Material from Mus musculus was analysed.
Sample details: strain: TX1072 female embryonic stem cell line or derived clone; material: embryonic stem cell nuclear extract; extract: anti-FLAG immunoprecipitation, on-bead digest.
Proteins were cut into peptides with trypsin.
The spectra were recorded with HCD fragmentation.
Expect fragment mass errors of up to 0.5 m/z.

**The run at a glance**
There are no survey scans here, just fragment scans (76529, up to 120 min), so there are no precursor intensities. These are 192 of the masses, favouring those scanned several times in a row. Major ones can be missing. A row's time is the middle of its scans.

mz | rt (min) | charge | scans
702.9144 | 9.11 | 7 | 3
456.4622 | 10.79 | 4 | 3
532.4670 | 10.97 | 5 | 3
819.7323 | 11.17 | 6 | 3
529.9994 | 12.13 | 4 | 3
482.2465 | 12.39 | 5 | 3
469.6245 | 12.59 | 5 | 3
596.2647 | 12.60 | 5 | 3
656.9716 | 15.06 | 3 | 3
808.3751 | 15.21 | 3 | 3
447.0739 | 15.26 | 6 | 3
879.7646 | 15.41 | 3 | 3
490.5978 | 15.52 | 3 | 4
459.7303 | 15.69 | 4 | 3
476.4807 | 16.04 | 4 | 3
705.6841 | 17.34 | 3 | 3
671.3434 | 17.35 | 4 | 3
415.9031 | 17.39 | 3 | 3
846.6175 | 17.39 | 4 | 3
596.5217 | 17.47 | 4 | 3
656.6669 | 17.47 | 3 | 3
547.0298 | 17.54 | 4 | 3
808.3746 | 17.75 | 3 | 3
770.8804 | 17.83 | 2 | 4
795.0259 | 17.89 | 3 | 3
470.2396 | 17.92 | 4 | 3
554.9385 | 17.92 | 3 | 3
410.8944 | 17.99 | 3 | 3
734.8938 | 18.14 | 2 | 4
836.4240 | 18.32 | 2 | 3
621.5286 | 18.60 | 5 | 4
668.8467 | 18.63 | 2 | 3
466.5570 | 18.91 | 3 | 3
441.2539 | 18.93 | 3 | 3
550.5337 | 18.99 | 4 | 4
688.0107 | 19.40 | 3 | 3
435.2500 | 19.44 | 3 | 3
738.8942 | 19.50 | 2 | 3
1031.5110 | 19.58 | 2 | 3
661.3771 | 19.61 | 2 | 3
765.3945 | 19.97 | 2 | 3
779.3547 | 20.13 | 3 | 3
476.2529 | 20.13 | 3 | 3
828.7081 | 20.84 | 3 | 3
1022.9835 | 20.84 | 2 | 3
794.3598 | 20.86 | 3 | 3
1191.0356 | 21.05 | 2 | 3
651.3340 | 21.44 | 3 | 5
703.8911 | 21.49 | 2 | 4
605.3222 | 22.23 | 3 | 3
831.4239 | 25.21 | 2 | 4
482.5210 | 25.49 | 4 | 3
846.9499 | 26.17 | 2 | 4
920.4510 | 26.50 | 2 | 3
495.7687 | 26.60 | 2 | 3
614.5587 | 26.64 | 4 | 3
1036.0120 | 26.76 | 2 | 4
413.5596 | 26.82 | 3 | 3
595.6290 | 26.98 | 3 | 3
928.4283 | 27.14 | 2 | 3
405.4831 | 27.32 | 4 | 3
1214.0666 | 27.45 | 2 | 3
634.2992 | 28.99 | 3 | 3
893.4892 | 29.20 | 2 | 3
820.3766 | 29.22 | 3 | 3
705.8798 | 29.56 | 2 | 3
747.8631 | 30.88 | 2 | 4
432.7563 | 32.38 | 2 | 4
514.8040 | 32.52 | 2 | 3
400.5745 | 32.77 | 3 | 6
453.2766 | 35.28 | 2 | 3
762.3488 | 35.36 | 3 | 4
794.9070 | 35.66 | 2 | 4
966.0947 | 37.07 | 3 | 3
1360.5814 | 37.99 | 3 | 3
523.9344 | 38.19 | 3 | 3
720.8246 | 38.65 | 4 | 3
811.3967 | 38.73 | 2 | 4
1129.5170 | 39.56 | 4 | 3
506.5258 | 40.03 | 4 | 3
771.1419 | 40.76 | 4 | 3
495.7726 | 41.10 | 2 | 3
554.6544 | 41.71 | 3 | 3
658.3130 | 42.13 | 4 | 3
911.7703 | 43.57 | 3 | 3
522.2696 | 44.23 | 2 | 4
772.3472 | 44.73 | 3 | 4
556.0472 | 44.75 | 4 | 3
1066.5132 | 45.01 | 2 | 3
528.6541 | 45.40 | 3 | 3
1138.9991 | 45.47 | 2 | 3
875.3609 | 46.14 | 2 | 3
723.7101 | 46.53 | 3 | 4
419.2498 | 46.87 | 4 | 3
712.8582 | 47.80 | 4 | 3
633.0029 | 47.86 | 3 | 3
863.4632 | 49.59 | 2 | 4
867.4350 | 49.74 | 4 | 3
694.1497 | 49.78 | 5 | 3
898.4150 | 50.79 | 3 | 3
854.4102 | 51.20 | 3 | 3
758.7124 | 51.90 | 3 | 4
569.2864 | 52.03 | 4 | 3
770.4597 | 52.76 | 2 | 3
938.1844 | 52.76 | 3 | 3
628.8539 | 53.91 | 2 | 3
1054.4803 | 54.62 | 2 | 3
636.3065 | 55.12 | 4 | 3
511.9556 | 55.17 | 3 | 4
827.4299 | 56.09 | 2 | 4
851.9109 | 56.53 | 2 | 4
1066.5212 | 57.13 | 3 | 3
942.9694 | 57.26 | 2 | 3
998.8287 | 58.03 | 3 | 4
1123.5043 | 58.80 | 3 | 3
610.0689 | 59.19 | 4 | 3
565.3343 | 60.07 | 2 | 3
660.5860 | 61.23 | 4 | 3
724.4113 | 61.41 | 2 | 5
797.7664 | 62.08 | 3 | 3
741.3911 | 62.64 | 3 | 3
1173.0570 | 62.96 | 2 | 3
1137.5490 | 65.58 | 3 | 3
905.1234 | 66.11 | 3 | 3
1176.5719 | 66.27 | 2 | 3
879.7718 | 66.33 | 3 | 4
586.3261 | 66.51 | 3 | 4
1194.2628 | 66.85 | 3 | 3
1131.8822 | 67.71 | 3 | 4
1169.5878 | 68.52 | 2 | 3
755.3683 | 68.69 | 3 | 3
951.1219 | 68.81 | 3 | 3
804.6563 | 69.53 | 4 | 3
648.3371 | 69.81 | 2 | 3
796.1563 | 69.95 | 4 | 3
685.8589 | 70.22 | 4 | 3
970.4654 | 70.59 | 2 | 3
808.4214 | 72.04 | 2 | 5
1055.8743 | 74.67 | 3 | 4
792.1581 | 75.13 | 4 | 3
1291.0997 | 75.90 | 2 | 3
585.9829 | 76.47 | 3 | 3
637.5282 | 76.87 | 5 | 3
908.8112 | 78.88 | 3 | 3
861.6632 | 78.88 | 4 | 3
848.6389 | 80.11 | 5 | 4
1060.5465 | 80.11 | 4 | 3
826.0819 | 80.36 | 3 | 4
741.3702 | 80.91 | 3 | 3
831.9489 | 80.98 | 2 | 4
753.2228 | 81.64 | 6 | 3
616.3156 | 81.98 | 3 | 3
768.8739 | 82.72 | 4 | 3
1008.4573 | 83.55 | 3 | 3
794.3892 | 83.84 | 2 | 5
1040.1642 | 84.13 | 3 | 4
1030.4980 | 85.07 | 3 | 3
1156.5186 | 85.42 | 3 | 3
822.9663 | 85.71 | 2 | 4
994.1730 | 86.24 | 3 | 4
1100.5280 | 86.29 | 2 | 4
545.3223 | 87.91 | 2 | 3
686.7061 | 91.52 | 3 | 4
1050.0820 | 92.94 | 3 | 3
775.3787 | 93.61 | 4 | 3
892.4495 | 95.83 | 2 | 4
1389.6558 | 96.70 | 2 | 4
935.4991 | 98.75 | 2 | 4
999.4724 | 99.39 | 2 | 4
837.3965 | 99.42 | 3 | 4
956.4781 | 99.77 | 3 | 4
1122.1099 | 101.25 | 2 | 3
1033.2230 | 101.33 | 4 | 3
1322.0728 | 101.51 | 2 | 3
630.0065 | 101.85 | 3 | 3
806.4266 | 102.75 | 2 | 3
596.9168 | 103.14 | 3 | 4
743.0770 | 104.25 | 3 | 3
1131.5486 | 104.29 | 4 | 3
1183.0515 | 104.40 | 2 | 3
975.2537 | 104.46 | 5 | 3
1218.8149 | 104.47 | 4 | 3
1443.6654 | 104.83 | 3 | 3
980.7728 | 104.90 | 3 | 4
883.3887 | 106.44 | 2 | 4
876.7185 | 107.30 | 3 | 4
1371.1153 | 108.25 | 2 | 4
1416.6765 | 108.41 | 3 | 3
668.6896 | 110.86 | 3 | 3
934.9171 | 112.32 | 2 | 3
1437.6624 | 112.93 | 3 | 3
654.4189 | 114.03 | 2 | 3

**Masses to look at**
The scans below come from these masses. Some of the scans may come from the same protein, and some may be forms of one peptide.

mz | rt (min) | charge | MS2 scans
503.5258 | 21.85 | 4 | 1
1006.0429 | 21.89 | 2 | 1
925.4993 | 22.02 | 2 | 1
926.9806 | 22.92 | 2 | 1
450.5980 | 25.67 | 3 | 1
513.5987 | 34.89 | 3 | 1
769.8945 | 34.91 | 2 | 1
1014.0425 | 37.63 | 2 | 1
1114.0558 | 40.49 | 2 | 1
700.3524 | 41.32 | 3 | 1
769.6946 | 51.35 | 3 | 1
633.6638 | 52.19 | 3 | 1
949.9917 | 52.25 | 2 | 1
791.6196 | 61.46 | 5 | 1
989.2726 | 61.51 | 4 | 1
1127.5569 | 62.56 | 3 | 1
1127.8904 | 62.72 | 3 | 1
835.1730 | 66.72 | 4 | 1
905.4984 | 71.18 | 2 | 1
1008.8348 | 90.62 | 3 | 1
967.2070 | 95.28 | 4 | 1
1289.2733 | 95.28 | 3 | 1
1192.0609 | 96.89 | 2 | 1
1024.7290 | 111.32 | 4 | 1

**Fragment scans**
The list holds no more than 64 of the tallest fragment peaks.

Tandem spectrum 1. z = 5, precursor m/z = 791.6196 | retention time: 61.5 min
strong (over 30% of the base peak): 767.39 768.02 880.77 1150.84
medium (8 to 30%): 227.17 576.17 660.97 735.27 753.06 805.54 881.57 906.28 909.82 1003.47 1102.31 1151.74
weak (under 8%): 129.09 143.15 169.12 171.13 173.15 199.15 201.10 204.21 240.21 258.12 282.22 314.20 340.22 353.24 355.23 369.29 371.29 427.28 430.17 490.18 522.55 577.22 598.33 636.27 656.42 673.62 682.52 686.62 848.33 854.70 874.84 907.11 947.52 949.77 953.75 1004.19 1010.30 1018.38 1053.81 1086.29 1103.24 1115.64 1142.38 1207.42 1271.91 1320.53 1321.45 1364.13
What each peak is:
143.15,a2
171.13,b2
240.21,b3-H2O
258.12,b3
353.24,b4-H2O
355.23,y3-H2O
371.29,b4
598.33,y5
735.27,y20+++
767.39,y21+++
805.54,y22+++
880.77,y24+++
906.28,y16++
909.82,y25+++
947.52,b9
1003.47,y28+++
1018.38,y18++
1102.31,y20++
1115.64,b11
1150.84,y21++
1207.42,y22++
1320.53,y24++
ID: AVSLFSLNDPALSPEIPPAHSPVHSHLSLERGPQTPR (near certain)
From: Signal-induced proliferation-associated 1-like protein 3 (Sipa1l3, G3X9J0)

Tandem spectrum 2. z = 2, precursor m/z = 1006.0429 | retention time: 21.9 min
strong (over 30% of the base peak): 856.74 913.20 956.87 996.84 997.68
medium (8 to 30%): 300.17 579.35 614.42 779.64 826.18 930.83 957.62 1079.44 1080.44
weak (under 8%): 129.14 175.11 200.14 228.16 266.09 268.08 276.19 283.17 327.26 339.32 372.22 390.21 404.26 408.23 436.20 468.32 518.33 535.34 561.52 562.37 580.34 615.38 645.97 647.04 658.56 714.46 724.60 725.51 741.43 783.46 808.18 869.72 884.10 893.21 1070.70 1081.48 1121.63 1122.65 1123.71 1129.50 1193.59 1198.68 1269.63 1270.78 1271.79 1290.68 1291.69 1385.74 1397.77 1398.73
What each peak is:
129.14,y1-H2O
276.19,y2
283.17,b3-NH3
300.17,b3
404.26,y3
614.42,y5
615.38,y5 isotope
725.51,y6-NH3
741.43,b7
808.18,y14++
856.74,y15++
996.84,precursor-H2O++
1070.70,y9
1269.63,b12
1270.78,y11
1271.79,y11 isotope
1385.74,y12
1397.77,b13
1398.73,b13 isotope
ID: NGQPTKDSLQSLQPLKEK (near certain)
From: Signal-induced proliferation-associated 1-like protein 3 (Sipa1l3, G3X9J0)

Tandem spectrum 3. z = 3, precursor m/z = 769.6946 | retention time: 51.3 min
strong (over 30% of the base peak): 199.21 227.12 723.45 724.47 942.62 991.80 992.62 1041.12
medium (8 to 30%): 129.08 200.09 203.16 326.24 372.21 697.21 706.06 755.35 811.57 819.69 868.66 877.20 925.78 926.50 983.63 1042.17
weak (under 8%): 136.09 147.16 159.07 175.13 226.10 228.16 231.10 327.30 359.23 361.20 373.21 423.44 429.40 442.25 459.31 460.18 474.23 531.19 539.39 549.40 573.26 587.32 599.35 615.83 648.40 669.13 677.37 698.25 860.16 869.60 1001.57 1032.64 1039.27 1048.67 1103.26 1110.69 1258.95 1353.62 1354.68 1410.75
What each peak is:
129.08,y1-H2O
147.16,y1
199.21,a2
227.12,b2
326.24,b3
372.21,y3
373.21,y3 isotope
539.39,y4
549.40,y9++
599.35,y6-H3PO4
677.37,y12-H3PO4++
697.21,y6
698.25,y6 isotope
706.06,y13-H3PO4++
811.57,y14++
819.69,y15-H3PO4++
868.66,y15++
877.20,y16-H3PO4++
925.78,y16++
942.62,y17-H3PO4++
991.80,y17++
1041.12,y18++
1048.67,y19-H3PO4++
1353.62,y12-H3PO4
1410.75,y13-H3PO4
ID: LIVMDNLGPEQERDTGS[Phospho]PQK (likely) / LIVMDNLGPEQERDT[Phospho]GSPQK (long shot)
Too few site-determining ions to place the modification firmly.
From: a variant or close relative of Signal-induced proliferation-associated 1-like protein 3 (Sipa1l3, G3X9J0)

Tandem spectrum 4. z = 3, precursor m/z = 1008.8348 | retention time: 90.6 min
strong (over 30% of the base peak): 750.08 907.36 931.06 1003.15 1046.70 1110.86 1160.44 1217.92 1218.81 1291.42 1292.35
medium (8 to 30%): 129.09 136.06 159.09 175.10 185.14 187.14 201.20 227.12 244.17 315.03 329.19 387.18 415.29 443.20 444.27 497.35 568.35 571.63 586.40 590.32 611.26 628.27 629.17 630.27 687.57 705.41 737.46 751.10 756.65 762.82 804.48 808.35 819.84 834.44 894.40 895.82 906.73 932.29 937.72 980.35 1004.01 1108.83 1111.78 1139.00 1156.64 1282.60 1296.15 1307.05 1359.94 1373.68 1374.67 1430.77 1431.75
What each peak is:
175.10,y1
443.20,b4
590.32,b5
705.41,b6
750.08,y14++
804.48,b7
819.84,b14++
937.72,y17++
1003.15,y18++
1046.70,y19++
1110.86,y20++
1160.44,y21++
1217.92,y22++
1291.42,y23++
1359.94,y24++
ID: SFAHFDVQSMLFDLNEAAANRVSVAQR picked at isotope +1 (near certain)
From: Signal-induced proliferation-associated 1-like protein 3 (Sipa1l3, G3X9J0)

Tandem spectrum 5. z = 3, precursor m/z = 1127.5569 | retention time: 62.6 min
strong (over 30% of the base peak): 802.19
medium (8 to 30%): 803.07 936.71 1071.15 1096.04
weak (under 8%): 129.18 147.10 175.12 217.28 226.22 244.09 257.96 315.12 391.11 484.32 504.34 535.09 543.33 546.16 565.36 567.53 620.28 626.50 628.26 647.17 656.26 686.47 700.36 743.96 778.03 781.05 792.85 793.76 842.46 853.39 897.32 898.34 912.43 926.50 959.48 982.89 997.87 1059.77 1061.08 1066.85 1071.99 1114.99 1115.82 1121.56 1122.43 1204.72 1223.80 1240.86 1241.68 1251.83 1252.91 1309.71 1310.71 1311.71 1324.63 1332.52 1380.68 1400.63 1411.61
What each peak is:
700.36,b7-H2O
743.96,y20+++
802.19,y14++
936.71,y17++
1114.99,y20++
ID: SSSEITLSECDVEEPGDPRGTRHPGVLPLFR (very likely)
From: Signal-induced proliferation-associated 1-like protein 3 (Sipa1l3, G3X9J0)

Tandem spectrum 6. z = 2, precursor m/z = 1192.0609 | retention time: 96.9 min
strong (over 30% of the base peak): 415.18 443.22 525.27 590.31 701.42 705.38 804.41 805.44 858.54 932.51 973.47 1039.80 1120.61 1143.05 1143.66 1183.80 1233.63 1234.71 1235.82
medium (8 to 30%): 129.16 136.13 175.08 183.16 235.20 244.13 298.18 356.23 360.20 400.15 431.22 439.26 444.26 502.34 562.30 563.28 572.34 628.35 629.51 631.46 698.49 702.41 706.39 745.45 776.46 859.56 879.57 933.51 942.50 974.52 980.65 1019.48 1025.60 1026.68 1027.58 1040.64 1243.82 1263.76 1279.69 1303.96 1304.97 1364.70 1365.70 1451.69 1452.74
What each peak is:
175.08,y1
235.20,b2
360.20,y3
431.22,y4
443.22,b4
444.26,b4 isotope
502.34,y5
562.30,a5
572.34,b5-H2O
590.31,b5
631.46,y6
705.38,b6
706.39,b6 isotope
745.45,y7
776.46,a7
804.41,b7
805.44,b7 isotope
858.54,y8
859.56,y8 isotope
932.51,b8
933.51,b8 isotope
973.47,y9
974.52,y9 isotope
1019.48,b9
1039.80,y18++
1120.61,y10
1233.63,y11
1234.71,y11 isotope
1263.76,b11
1364.70,y12
1365.70,y12 isotope
1451.69,y13
1452.74,y13 isotope
ID: SFAHFDVQSMLFDLNEAAANR (near certain)
From: Signal-induced proliferation-associated 1-like protein 3 (Sipa1l3, G3X9J0)

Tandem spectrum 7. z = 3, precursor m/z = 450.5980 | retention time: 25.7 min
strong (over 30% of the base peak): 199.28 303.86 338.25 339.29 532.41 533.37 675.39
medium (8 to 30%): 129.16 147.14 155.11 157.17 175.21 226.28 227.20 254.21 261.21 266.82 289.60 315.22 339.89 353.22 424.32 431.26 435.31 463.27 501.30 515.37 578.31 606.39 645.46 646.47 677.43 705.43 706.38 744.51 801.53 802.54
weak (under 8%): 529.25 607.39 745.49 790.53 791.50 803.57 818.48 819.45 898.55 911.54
What each peak is:
157.17,y1-H2O
175.21,y1
266.82,y4++
303.86,b6++
315.22,b3
353.22,b7++
424.32,a4
435.31,y3
532.41,y4
533.37,y4 isotope
606.39,b6
607.39,b6 isotope
645.46,y5
646.47,y5 isotope
705.43,b7
706.38,b7 isotope
744.51,y6
745.49,y6 isotope
790.53,a8
801.53,y7
818.48,b8
898.55,y8
ID: GTRHPGVLPLFR (near certain)
From: Signal-induced proliferation-associated 1-like protein 3 (Sipa1l3, G3X9J0)

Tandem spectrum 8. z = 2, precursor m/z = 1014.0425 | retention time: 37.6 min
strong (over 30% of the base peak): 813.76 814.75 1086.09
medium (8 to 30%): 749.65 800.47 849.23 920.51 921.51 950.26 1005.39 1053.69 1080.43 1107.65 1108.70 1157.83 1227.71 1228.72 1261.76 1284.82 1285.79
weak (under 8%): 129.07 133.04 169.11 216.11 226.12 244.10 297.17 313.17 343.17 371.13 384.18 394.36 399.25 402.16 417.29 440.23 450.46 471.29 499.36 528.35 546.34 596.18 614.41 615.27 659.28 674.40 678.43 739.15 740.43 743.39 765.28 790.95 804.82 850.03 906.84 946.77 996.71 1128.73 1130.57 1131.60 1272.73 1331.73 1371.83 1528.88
What each peak is:
129.07,y1-H2O
216.11,b2
313.17,b3-H2O
384.18,b4-H2O
402.16,b4
450.46,y3
471.29,a5
499.36,b5
614.41,y11++
743.39,b7
800.47,b8
813.76,y15++
849.23,y16++
920.51,y8
921.51,y8 isotope
1005.39,precursor-H2O++
1107.65,b11
1130.57,y10
1131.60,y10 isotope
1227.71,y11
1228.72,y11 isotope
1284.82,y12
1285.79,y12 isotope
1528.88,y14
ID: SKDAPPFGPPIPNGTTFRK (near certain)
From: Signal-induced proliferation-associated 1-like protein 3 (Sipa1l3, G3X9J0)

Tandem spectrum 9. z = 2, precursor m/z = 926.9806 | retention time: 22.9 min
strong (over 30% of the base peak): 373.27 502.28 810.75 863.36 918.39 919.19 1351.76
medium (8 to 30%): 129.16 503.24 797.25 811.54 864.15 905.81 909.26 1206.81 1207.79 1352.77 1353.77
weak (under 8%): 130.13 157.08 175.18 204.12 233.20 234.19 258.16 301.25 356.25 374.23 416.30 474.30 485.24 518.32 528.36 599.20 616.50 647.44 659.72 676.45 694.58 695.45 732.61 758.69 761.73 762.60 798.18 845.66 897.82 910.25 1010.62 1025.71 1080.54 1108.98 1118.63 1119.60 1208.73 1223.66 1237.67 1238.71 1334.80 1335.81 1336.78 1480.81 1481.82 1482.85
What each peak is:
129.16,a1 or y1-H2O
234.19,y2
258.16,b2
356.25,b3-NH3
373.27,b3
374.23,b3 isotope
474.30,a4
485.24,b4-NH3
502.28,b4
503.24,b4 isotope
694.58,y6
810.75,b14++
918.39,precursor-H2O++
1237.67,y11-NH3
1334.80,y12-NH3
1351.76,y12
1352.77,y12 isotope
1480.81,y13
ID: RTDEPPPRPLPFTDSK (very likely)
From: Signal-induced proliferation-associated 1-like protein 3 (Sipa1l3, G3X9J0)

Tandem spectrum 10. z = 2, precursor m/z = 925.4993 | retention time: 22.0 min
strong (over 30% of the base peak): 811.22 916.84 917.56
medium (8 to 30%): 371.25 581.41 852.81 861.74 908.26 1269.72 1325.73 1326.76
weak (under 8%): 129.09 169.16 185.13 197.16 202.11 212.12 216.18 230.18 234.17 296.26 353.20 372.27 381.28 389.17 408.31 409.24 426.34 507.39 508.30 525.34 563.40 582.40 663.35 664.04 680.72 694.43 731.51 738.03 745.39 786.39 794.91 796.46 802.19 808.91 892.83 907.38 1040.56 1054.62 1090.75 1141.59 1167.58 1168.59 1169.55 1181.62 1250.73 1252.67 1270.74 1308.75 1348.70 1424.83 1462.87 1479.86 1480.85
What each peak is:
129.09,y1-H2O
202.11,a2
212.12,b2-H2O
216.18,y2-H2O
230.18,b2
234.17,y2
353.20,y3-H2O
371.25,y3
372.27,y3 isotope
408.31,b4-H2O
409.24,b4-NH3
426.34,b4
507.39,b5-H2O
525.34,b5
563.40,y5-H2O
581.41,y5
582.40,y5 isotope
796.46,y7
811.22,y14++
852.81,y15-H2O++ or b15++
861.74,y15++
916.84,precursor-H2O++
1054.62,b9
1141.59,b10
1252.67,b11-NH3
1269.72,b11
1270.74,b11 isotope
1308.75,y11-NH3
1325.73,y11
1326.76,y11 isotope
1348.70,b12-H2O
1424.83,y12
1462.87,b13-NH3
1479.86,b13
1480.85,b13 isotope
ID: QTPVVPFRESQPLHSK (near certain)
From: Signal-induced proliferation-associated 1-like protein 3 (Sipa1l3, G3X9J0)

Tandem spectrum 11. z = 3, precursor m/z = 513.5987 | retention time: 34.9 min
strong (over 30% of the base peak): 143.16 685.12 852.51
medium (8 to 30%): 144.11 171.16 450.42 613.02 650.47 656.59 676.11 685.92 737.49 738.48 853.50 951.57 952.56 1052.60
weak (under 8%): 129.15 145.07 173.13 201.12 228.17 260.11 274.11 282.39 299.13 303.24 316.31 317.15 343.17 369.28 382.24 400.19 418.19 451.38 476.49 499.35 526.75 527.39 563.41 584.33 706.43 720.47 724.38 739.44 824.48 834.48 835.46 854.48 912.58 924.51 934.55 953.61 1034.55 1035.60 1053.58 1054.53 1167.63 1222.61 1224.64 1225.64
What each peak is:
129.15,y1-H2O
143.16,a2
171.16,b2
228.17,b3
282.39,y4++
303.24,y2
369.28,y6++
450.42,y3
476.49,y8++
526.75,y9++
563.41,y4
584.33,y10++
613.02,y11++
650.47,y5
656.59,y12++
676.11,y13-H2O++
685.12,y13++
720.47,y6-NH3
737.49,y6
738.48,y6 isotope
834.48,y7-H2O
835.46,y7-NH3
852.51,y7
853.50,y7 isotope
951.57,y8
952.56,y8 isotope
1052.60,y9
1053.58,y9 isotope
1167.63,y10
1224.64,y11
1225.64,y11 isotope
ID: GLGSGDTVDSSIFRK (near certain)
From: Signal-induced proliferation-associated 1-like protein 3 (Sipa1l3, G3X9J0)

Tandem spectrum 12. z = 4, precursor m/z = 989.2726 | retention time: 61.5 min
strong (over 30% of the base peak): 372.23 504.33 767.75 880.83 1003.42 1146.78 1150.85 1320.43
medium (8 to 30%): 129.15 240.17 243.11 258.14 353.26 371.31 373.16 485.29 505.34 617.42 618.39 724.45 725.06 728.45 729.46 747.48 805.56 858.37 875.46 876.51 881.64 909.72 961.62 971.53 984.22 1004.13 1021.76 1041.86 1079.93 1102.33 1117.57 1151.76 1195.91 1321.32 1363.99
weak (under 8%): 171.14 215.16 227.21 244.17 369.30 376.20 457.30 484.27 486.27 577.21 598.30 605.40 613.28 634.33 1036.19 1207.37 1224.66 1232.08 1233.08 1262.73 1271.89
The same neutral mass as scan 1, in a different charge state and at about the same time. The peaks in common include scan 1's y20++, y21++, y21+++, y22++, y24++, y24+++, y25+++ and y28+++.
What each peak is:
171.14,b2
240.17,b3-H2O
258.14,b3
353.26,b4-H2O
371.31,b4
484.27,y4-NH3
598.30,y5
605.40,b6
767.75,y21+++
876.51,b17++
880.83,y24+++
909.72,y25+++
1003.42,y28+++
1041.86,y29+++
1079.93,y30+++
1102.33,y20++
1117.57,y31+++
1150.85,y21++
1207.37,y22++
1262.73,y23-H2O++
1271.89,y23++
1320.43,y24++
1363.99,y25++
ID: AVSLFSLNDPALSPEIPPAHSPVHSHLSLERGPQTPR (very likely)
From: Signal-induced proliferation-associated 1-like protein 3 (Sipa1l3, G3X9J0)

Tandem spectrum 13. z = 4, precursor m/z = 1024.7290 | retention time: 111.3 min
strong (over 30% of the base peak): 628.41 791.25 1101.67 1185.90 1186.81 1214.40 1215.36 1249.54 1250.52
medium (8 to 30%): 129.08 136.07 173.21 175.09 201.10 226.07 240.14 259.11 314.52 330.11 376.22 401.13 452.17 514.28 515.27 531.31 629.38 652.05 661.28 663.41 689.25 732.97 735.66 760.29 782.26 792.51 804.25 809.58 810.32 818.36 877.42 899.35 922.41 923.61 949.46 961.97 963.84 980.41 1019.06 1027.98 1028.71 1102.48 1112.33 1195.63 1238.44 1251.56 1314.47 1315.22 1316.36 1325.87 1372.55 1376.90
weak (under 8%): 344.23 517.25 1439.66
What each peak is:
136.07,imm(Y)
240.14,b3-NH3
344.23,b4
452.17,y4
661.28,a7
689.25,b7
818.36,b8
877.42,y8-H2O
949.46,b9
1027.98,y18++
1101.67,y19++
1112.33,b10
1185.90,y21++
1195.63,y11
1214.40,y22++
1249.54,y23++
1314.47,y24++
ID: AGQSSEEEMYNNEEAGPAFEEFLDLLGDKVCLKGFTK (very likely)
From: Signal-induced proliferation-associated 1-like protein 3 (Sipa1l3, G3X9J0)

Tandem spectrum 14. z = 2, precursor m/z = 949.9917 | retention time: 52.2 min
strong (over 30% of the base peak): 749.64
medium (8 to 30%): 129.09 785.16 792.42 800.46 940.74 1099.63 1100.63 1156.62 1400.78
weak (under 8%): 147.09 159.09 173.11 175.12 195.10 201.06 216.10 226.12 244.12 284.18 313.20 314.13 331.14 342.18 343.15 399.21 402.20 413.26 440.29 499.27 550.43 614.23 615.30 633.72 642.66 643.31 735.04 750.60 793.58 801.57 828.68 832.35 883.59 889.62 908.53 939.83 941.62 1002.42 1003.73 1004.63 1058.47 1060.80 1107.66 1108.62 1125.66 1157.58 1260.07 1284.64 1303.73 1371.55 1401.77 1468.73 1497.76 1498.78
Against scan 8, the neutral mass is about 128.10 Da lighter. Recurring here: that scan's b2, b4, b5, b8 and b11. Shifted by that mass, divided by the ion's charge: that scan's y8 to 792.42 (y7 here), y11 to 1099.63 (y10 here), y11++ to 550.43 (y10++ here), y12 to 1156.62 (y11 here), y14 to 1400.78 (y13 here).
What each peak is:
175.12,y1
216.10,b2
313.20,b3-H2O
331.14,b3
402.20,b4
499.27,b5
550.43,y10++
749.64,y14++
785.16,y15++
792.42,y7
793.58,y7 isotope
800.46,b8
801.57,b8 isotope
940.74,precursor-H2O++
1099.63,y10
1100.63,y10 isotope
1107.66,b11
1108.62,b11 isotope
1156.62,y11
1157.58,y11 isotope
1303.73,y12
1400.78,y13
1401.77,y13 isotope
1497.76,y14
1498.78,y14 isotope
ID: SKDAPPFGPPIPNGTTFR (near certain)
From: Signal-induced proliferation-associated 1-like protein 3 (Sipa1l3, G3X9J0)

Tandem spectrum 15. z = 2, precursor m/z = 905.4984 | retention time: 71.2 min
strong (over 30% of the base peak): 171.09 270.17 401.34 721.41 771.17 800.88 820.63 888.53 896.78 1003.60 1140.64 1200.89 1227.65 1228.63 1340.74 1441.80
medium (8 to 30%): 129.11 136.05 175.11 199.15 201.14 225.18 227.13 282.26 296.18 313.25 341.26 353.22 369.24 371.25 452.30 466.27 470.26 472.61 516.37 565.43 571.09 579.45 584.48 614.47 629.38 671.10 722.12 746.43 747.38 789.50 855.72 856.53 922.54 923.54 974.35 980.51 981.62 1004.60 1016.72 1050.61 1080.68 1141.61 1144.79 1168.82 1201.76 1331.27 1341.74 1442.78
What each peak is:
171.09,b2
175.11,y1
270.17,b3
341.26,a4
369.24,b4
401.34,y3
452.30,b5-H2O
470.26,b5
516.37,y4
565.43,b6-H2O
571.09,y9++
614.47,y10++
629.38,y5
671.10,y11++
721.41,y12++
771.17,y13++
789.50,b8-H2O
820.63,y14++
888.53,y7
896.78,precursor-H2O++
922.54,b9
1003.60,y8
1004.60,y8 isotope
1050.61,b10
1140.64,y9
1141.61,y9 isotope
1227.65,y10
1228.63,y10 isotope
1340.74,y11
1341.74,y11 isotope
1441.80,y12
1442.78,y12 isotope
ID: VAVVTLSHDQMIDLLR (near certain)
From: Signal-induced proliferation-associated 1-like protein 3 (Sipa1l3, G3X9J0)

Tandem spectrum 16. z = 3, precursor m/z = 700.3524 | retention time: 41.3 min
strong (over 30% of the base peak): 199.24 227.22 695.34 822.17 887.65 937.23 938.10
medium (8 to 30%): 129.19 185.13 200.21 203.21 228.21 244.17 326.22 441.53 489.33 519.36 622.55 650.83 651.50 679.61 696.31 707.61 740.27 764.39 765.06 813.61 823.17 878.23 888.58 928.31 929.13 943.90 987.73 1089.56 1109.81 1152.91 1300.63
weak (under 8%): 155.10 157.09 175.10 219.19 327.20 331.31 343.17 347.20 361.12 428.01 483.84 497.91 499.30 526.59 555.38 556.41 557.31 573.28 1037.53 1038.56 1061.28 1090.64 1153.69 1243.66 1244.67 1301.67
What each peak is:
129.19,y1-H2O
199.24,a2
227.22,b2
244.17,y2
326.22,b3
331.31,y3
489.33,y5
622.55,y11++
650.83,y12++
707.61,y13++
764.39,y14++
822.17,y15++
887.65,y16++
937.23,y17++
1243.66,y11
1244.67,y11 isotope
1300.63,y12
1301.67,y12 isotope
ID: LIVMDNLGPEQERDTGSPK (near certain)
From: a variant or close relative of Signal-induced proliferation-associated 1-like protein 3 (Sipa1l3, G3X9J0)

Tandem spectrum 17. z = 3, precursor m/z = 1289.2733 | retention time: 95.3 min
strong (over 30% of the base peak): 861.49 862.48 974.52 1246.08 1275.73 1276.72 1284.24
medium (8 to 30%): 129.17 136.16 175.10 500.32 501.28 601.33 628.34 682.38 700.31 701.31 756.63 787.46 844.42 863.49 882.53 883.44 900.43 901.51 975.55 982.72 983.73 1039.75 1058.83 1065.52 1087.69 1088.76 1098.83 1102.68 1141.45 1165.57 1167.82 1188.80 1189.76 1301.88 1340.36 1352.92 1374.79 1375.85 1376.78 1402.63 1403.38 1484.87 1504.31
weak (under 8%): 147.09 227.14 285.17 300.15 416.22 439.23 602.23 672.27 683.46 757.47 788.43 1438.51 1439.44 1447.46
What each peak is:
136.16,imm(Y)
175.10,y1
500.32,y4
601.33,y5
682.38,b7-H2O
700.31,b7
756.63,y13++
787.46,b8
788.43,b8 isotope
844.42,y7-NH3
861.49,y7
862.48,y7 isotope
882.53,b9-H2O
900.43,b9
901.51,b9 isotope
974.52,y8
975.55,y8 isotope
982.72,b17++
1087.69,y9
1188.80,y10
1189.76,y10 isotope
1246.08,b21++
1275.73,y11
1374.79,y12
1375.85,y12 isotope
1402.63,y23++
ID: TDSTGTHSLYTTYQDYEIMFHVSTLLPYTPNNR (very likely)
From: Signal-induced proliferation-associated 1-like protein 3 (Sipa1l3, G3X9J0)

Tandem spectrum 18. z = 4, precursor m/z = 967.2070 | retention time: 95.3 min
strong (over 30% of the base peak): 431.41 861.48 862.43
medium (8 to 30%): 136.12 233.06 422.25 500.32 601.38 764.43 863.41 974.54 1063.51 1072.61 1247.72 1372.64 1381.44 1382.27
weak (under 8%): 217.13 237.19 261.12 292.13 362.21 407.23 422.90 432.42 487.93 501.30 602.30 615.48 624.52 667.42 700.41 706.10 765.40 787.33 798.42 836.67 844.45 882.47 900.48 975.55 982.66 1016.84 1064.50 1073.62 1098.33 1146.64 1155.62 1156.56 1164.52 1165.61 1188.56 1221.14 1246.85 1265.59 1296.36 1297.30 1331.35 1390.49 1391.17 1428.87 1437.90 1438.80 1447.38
Same neutral mass as scan 17, at another charge and at about the same time. Recurring here: scan 17's b7, b8, b9, b17++, y4, y5, y7 and y8.
What each peak is:
136.12,imm(Y)
217.13,b2
431.41,y7++
487.93,y8++
500.32,y4
501.30,y4 isotope
601.38,y5
602.30,y5 isotope
700.41,b7
764.43,y6
765.40,y6 isotope
787.33,b8
844.45,y7-NH3
861.48,y7
862.43,y7 isotope
882.47,b9-H2O
900.48,b9
974.54,y8
975.55,y8 isotope
982.66,b17++
1063.51,b10
1064.50,b10 isotope
1098.33,y18++
1155.62,y19++
1164.52,b11
1247.72,b12-H2O
1265.59,b12
1296.36,b22++
1381.44,b24-H2O++
ID: TDSTGTHSLYTTYQDYEIMFHVSTLLPYTPNNR (near certain)
From: Signal-induced proliferation-associated 1-like protein 3 (Sipa1l3, G3X9J0)

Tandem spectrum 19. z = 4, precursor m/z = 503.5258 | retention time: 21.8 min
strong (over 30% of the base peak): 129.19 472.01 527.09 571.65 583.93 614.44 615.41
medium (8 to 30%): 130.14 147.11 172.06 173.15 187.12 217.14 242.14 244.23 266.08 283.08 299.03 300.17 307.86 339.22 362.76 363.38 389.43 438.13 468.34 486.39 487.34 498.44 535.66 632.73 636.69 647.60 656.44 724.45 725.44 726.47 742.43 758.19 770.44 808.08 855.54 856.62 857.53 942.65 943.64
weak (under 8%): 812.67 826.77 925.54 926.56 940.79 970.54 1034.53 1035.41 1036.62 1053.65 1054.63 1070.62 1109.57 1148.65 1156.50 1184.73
The same neutral mass as scan 2, at another charge and at about the same time. The peaks in common include that scan's b3, y5, y9, y14++ and y15++.
What each peak is:
129.19,y1-H2O
147.11,y1
172.06,b2
283.08,b3-NH3
300.17,b3
307.86,y5++
498.44,b5
527.09,y9-H2O++ or b10-NH3++
535.66,b10++ or y9++
571.65,y15+++
614.44,y5
615.41,y5 isotope
724.45,y6-H2O or b7-NH3
725.44,y6-NH3
726.47,y6-NH3 isotope
742.43,y6
808.08,y14++
855.54,y7
856.62,y15++
925.54,y8-NH3
926.56,y8-NH3 isotope
942.65,y8
943.64,y8 isotope
1053.65,y9-NH3
1054.63,y9-NH3 isotope
1070.62,y9
1156.50,b11
ID: NGQPTKDSLQSLQPLKEK (near certain)
From: Signal-induced proliferation-associated 1-like protein 3 (Sipa1l3, G3X9J0)

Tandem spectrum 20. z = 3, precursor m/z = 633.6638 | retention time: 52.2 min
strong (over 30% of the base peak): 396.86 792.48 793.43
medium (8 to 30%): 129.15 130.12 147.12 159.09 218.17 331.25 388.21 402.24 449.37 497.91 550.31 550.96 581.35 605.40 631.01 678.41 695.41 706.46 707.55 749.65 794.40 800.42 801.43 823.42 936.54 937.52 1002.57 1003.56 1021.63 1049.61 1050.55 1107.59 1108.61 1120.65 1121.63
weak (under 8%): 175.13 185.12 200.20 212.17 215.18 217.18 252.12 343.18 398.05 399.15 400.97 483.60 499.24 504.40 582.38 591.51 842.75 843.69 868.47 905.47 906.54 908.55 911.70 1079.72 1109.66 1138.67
The same neutral mass as scan 14, in a different charge state and at about the same time. Recurring here: scan 14's b4, b5, b8, b11, y1, y7, y10++ and y14++.
What each peak is:
175.13,y1
212.17,y3++
331.25,b3
396.86,y7++
400.97,b8++
402.24,b4
449.37,b9++
497.91,b10++
499.24,b5
550.31,y10++
581.35,y5
582.38,y5 isotope
678.41,y6-NH3
695.41,y6
749.65,y14++
792.48,y7
793.43,y7 isotope
800.42,b8
801.43,b8 isotope
842.75,y16++
905.47,y8
1002.57,y9
1003.56,y9 isotope
1107.59,b11
1108.61,b11 isotope
1138.67,y11-H2O
ID: SKDAPPFGPPIPNGTTFR (near certain)
From: Signal-induced proliferation-associated 1-like protein 3 (Sipa1l3, G3X9J0)

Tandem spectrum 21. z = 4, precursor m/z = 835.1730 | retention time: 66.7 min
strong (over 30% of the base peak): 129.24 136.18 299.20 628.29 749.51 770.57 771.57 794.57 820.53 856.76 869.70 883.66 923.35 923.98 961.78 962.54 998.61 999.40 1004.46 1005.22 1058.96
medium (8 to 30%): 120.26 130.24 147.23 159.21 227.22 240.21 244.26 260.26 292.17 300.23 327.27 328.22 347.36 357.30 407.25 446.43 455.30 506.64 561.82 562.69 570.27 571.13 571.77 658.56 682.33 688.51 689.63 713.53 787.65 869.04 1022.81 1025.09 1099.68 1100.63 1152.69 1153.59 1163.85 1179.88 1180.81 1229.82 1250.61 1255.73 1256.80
What each peak is:
120.26,imm(F)
129.24,y1-H2O
136.18,imm(Y)
147.23,y1
260.26,y2
299.20,a2
327.27,b2
347.36,y3
357.30,y7++
446.43,y4
455.30,b3
506.64,y10++
570.27,b4
571.13,y11++
682.33,y19+++
713.53,y7
770.57,y8
771.57,y8 isotope
856.76,b21+++
869.04,y24+++
883.66,y9
923.35,y25+++
961.78,y26+++
1004.46,y27+++
1022.81,y19++
1058.96,y28+++
1163.85,b19++
1179.88,y22++
1255.73,y12
ID: YYQDYFVGKEHANYFGVDEKLGPVAVSIK picked at isotope +1 (very likely)
From: Signal-induced proliferation-associated 1-like protein 3 (Sipa1l3, G3X9J0)

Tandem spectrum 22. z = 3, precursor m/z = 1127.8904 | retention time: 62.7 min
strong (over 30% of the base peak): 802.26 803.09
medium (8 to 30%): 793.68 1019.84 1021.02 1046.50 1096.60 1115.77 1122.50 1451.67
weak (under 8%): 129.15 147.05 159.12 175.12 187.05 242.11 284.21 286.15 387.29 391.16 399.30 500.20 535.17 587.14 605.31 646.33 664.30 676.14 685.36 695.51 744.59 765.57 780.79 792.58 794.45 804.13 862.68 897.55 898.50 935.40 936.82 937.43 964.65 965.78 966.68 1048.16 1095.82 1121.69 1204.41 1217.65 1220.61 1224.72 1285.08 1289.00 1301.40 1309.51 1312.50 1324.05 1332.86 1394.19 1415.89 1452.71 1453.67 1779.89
What each peak is:
147.05,a2
391.16,b4
605.31,b6
744.59,y6
802.26,y14++
898.50,y8
936.82,y17++
1095.82,b21++
1121.69,precursor-H2O+++
ID: SSSEITLSECDVEEPGDPRGTRHPGVLPLFR picked at isotope +1 (long shot)
From: Signal-induced proliferation-associated 1-like protein 3 (Sipa1l3, G3X9J0), if the peptide is right

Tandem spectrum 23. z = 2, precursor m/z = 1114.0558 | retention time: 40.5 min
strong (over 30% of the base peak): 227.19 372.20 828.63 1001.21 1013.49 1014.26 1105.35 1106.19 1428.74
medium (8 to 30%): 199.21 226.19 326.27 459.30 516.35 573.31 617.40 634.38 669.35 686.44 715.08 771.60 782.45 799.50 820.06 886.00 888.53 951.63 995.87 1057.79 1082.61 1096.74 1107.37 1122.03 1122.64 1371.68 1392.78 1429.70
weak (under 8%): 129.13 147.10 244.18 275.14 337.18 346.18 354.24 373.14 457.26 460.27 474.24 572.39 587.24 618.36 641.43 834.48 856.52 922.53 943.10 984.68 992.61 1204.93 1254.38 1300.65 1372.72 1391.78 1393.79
What each peak is:
129.13,y1-H2O
147.10,y1
199.21,a2
227.19,b2
275.14,y2
326.27,b3
354.24,y3-H2O
372.20,y3
373.14,y3 isotope
457.26,b4
459.30,y4
516.35,y5
572.39,b5
573.31,y10++
617.40,y6
618.36,y6 isotope
669.35,b6-NH3
686.44,b6
715.08,y13++
771.60,y14++ or a7
782.45,b7-NH3
799.50,b7
828.63,y15++
856.52,b8
886.00,y16++
888.53,y8
951.63,y17++
1001.21,y18++
1057.79,y19++
1082.61,b10
1105.35,precursor-H2O++
1371.68,y12
1372.72,y12 isotope
1428.74,y13
1429.70,y13 isotope
ID: LIVMDNLGPEQERDTGSPQK (near certain)
From: a variant or close relative of Signal-induced proliferation-associated 1-like protein 3 (Sipa1l3, G3X9J0)

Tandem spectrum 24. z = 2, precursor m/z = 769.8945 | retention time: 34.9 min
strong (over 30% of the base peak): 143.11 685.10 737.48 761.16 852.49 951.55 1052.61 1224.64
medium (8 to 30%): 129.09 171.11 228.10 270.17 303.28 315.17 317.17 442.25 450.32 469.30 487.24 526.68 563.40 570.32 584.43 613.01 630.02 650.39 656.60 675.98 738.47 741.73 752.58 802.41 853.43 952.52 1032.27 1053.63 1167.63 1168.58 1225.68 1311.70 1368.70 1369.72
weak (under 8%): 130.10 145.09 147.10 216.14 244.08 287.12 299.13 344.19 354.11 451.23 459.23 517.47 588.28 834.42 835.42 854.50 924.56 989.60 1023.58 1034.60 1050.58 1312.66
Same neutral mass as scan 11, at another charge and at about the same time. Shared peaks include scan 11's y8, y9, y10, y10++, y11, y11++, y12++ and y13++.
What each peak is:
129.09,y1-H2O
143.11,a2
147.10,y1
171.11,b2
228.10,b3
287.12,a4
303.28,y2
315.17,b4
344.19,a5
354.11,b5-H2O
450.32,y3
451.23,y3 isotope
459.23,a6
469.30,b6-H2O
487.24,b6
563.40,y4
570.32,b7-H2O
584.43,y10++
588.28,b7
613.01,y11++
650.39,y5
656.60,y12++
675.98,y13-H2O++
685.10,y13++
737.48,y6
738.47,y6 isotope
741.73,y14++
761.16,precursor-H2O++
802.41,b9
834.42,y7-H2O
835.42,y7-NH3
852.49,y7
853.43,y7 isotope
951.55,y8
952.52,y8 isotope
1034.60,y9-H2O
1052.61,y9
1053.63,y9 isotope
1167.63,y10
1168.58,y10 isotope
1224.64,y11
1225.68,y11 isotope
1311.70,y12
1312.66,y12 isotope
1368.70,y13
1369.72,y13 isotope
ID: GLGSGDTVDSSIFRK (near certain)
From: Signal-induced proliferation-associated 1-like protein 3 (Sipa1l3, G3X9J0)

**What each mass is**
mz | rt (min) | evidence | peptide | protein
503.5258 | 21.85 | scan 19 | NGQPTKDSLQSLQPLKEK | Sipa1l3
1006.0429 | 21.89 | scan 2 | NGQPTKDSLQSLQPLKEK | Sipa1l3
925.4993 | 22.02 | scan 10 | QTPVVPFRESQPLHSK | Sipa1l3
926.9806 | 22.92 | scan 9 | RTDEPPPRPLPFTDSK | Sipa1l3
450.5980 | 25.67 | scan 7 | GTRHPGVLPLFR | Sipa1l3
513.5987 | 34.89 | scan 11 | GLGSGDTVDSSIFRK | Sipa1l3
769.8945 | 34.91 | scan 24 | GLGSGDTVDSSIFRK | Sipa1l3
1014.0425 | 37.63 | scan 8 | SKDAPPFGPPIPNGTTFRK | Sipa1l3
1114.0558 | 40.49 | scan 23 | LIVMDNLGPEQERDTGSPQK | a variant or close relative of Sipa1l3
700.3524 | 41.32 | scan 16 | LIVMDNLGPEQERDTGSPK | a variant or close relative of Sipa1l3
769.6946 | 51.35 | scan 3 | LIVMDNLGPEQERDTGS[Phospho]PQK (site uncertain) | a variant or close relative of Sipa1l3
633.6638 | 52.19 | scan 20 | SKDAPPFGPPIPNGTTFR | Sipa1l3
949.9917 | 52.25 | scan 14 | SKDAPPFGPPIPNGTTFR | Sipa1l3
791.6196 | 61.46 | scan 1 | AVSLFSLNDPALSPEIPPAHSPVHSHLSLERGPQTPR | Sipa1l3
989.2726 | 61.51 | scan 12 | AVSLFSLNDPALSPEIPPAHSPVHSHLSLERGPQTPR | Sipa1l3
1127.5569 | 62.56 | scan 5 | SSSEITLSECDVEEPGDPRGTRHPGVLPLFR | Sipa1l3
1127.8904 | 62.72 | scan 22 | SSSEITLSECDVEEPGDPRGTRHPGVLPLFR picked at isotope +1 (only a guess) | Sipa1l3, if the peptide is right
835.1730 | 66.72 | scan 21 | YYQDYFVGKEHANYFGVDEKLGPVAVSIK picked at isotope +1 | Sipa1l3
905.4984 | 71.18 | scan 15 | VAVVTLSHDQMIDLLR | Sipa1l3
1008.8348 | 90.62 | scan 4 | SFAHFDVQSMLFDLNEAAANRVSVAQR picked at isotope +1 | Sipa1l3
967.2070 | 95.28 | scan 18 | TDSTGTHSLYTTYQDYEIMFHVSTLLPYTPNNR | Sipa1l3
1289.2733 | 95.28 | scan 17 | TDSTGTHSLYTTYQDYEIMFHVSTLLPYTPNNR | Sipa1l3
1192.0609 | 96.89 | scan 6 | SFAHFDVQSMLFDLNEAAANR | Sipa1l3
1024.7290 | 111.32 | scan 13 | AGQSSEEEMYNNEEAGPAFEEFLDLLGDKVCLKGFTK | Sipa1l3

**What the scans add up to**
- Scans 1, 2, 3, 4, 5, 6, 7, 8, 9, 10, 11, 12, 13, 14, 15, 16, 17, 18, 19, 20, 21, 23 and 24: 17 peptides of Signal-induced proliferation-associated 1-like protein 3 (Sipa1l3, G3X9J0) or of its close relatives. Scan 22 may belong here too.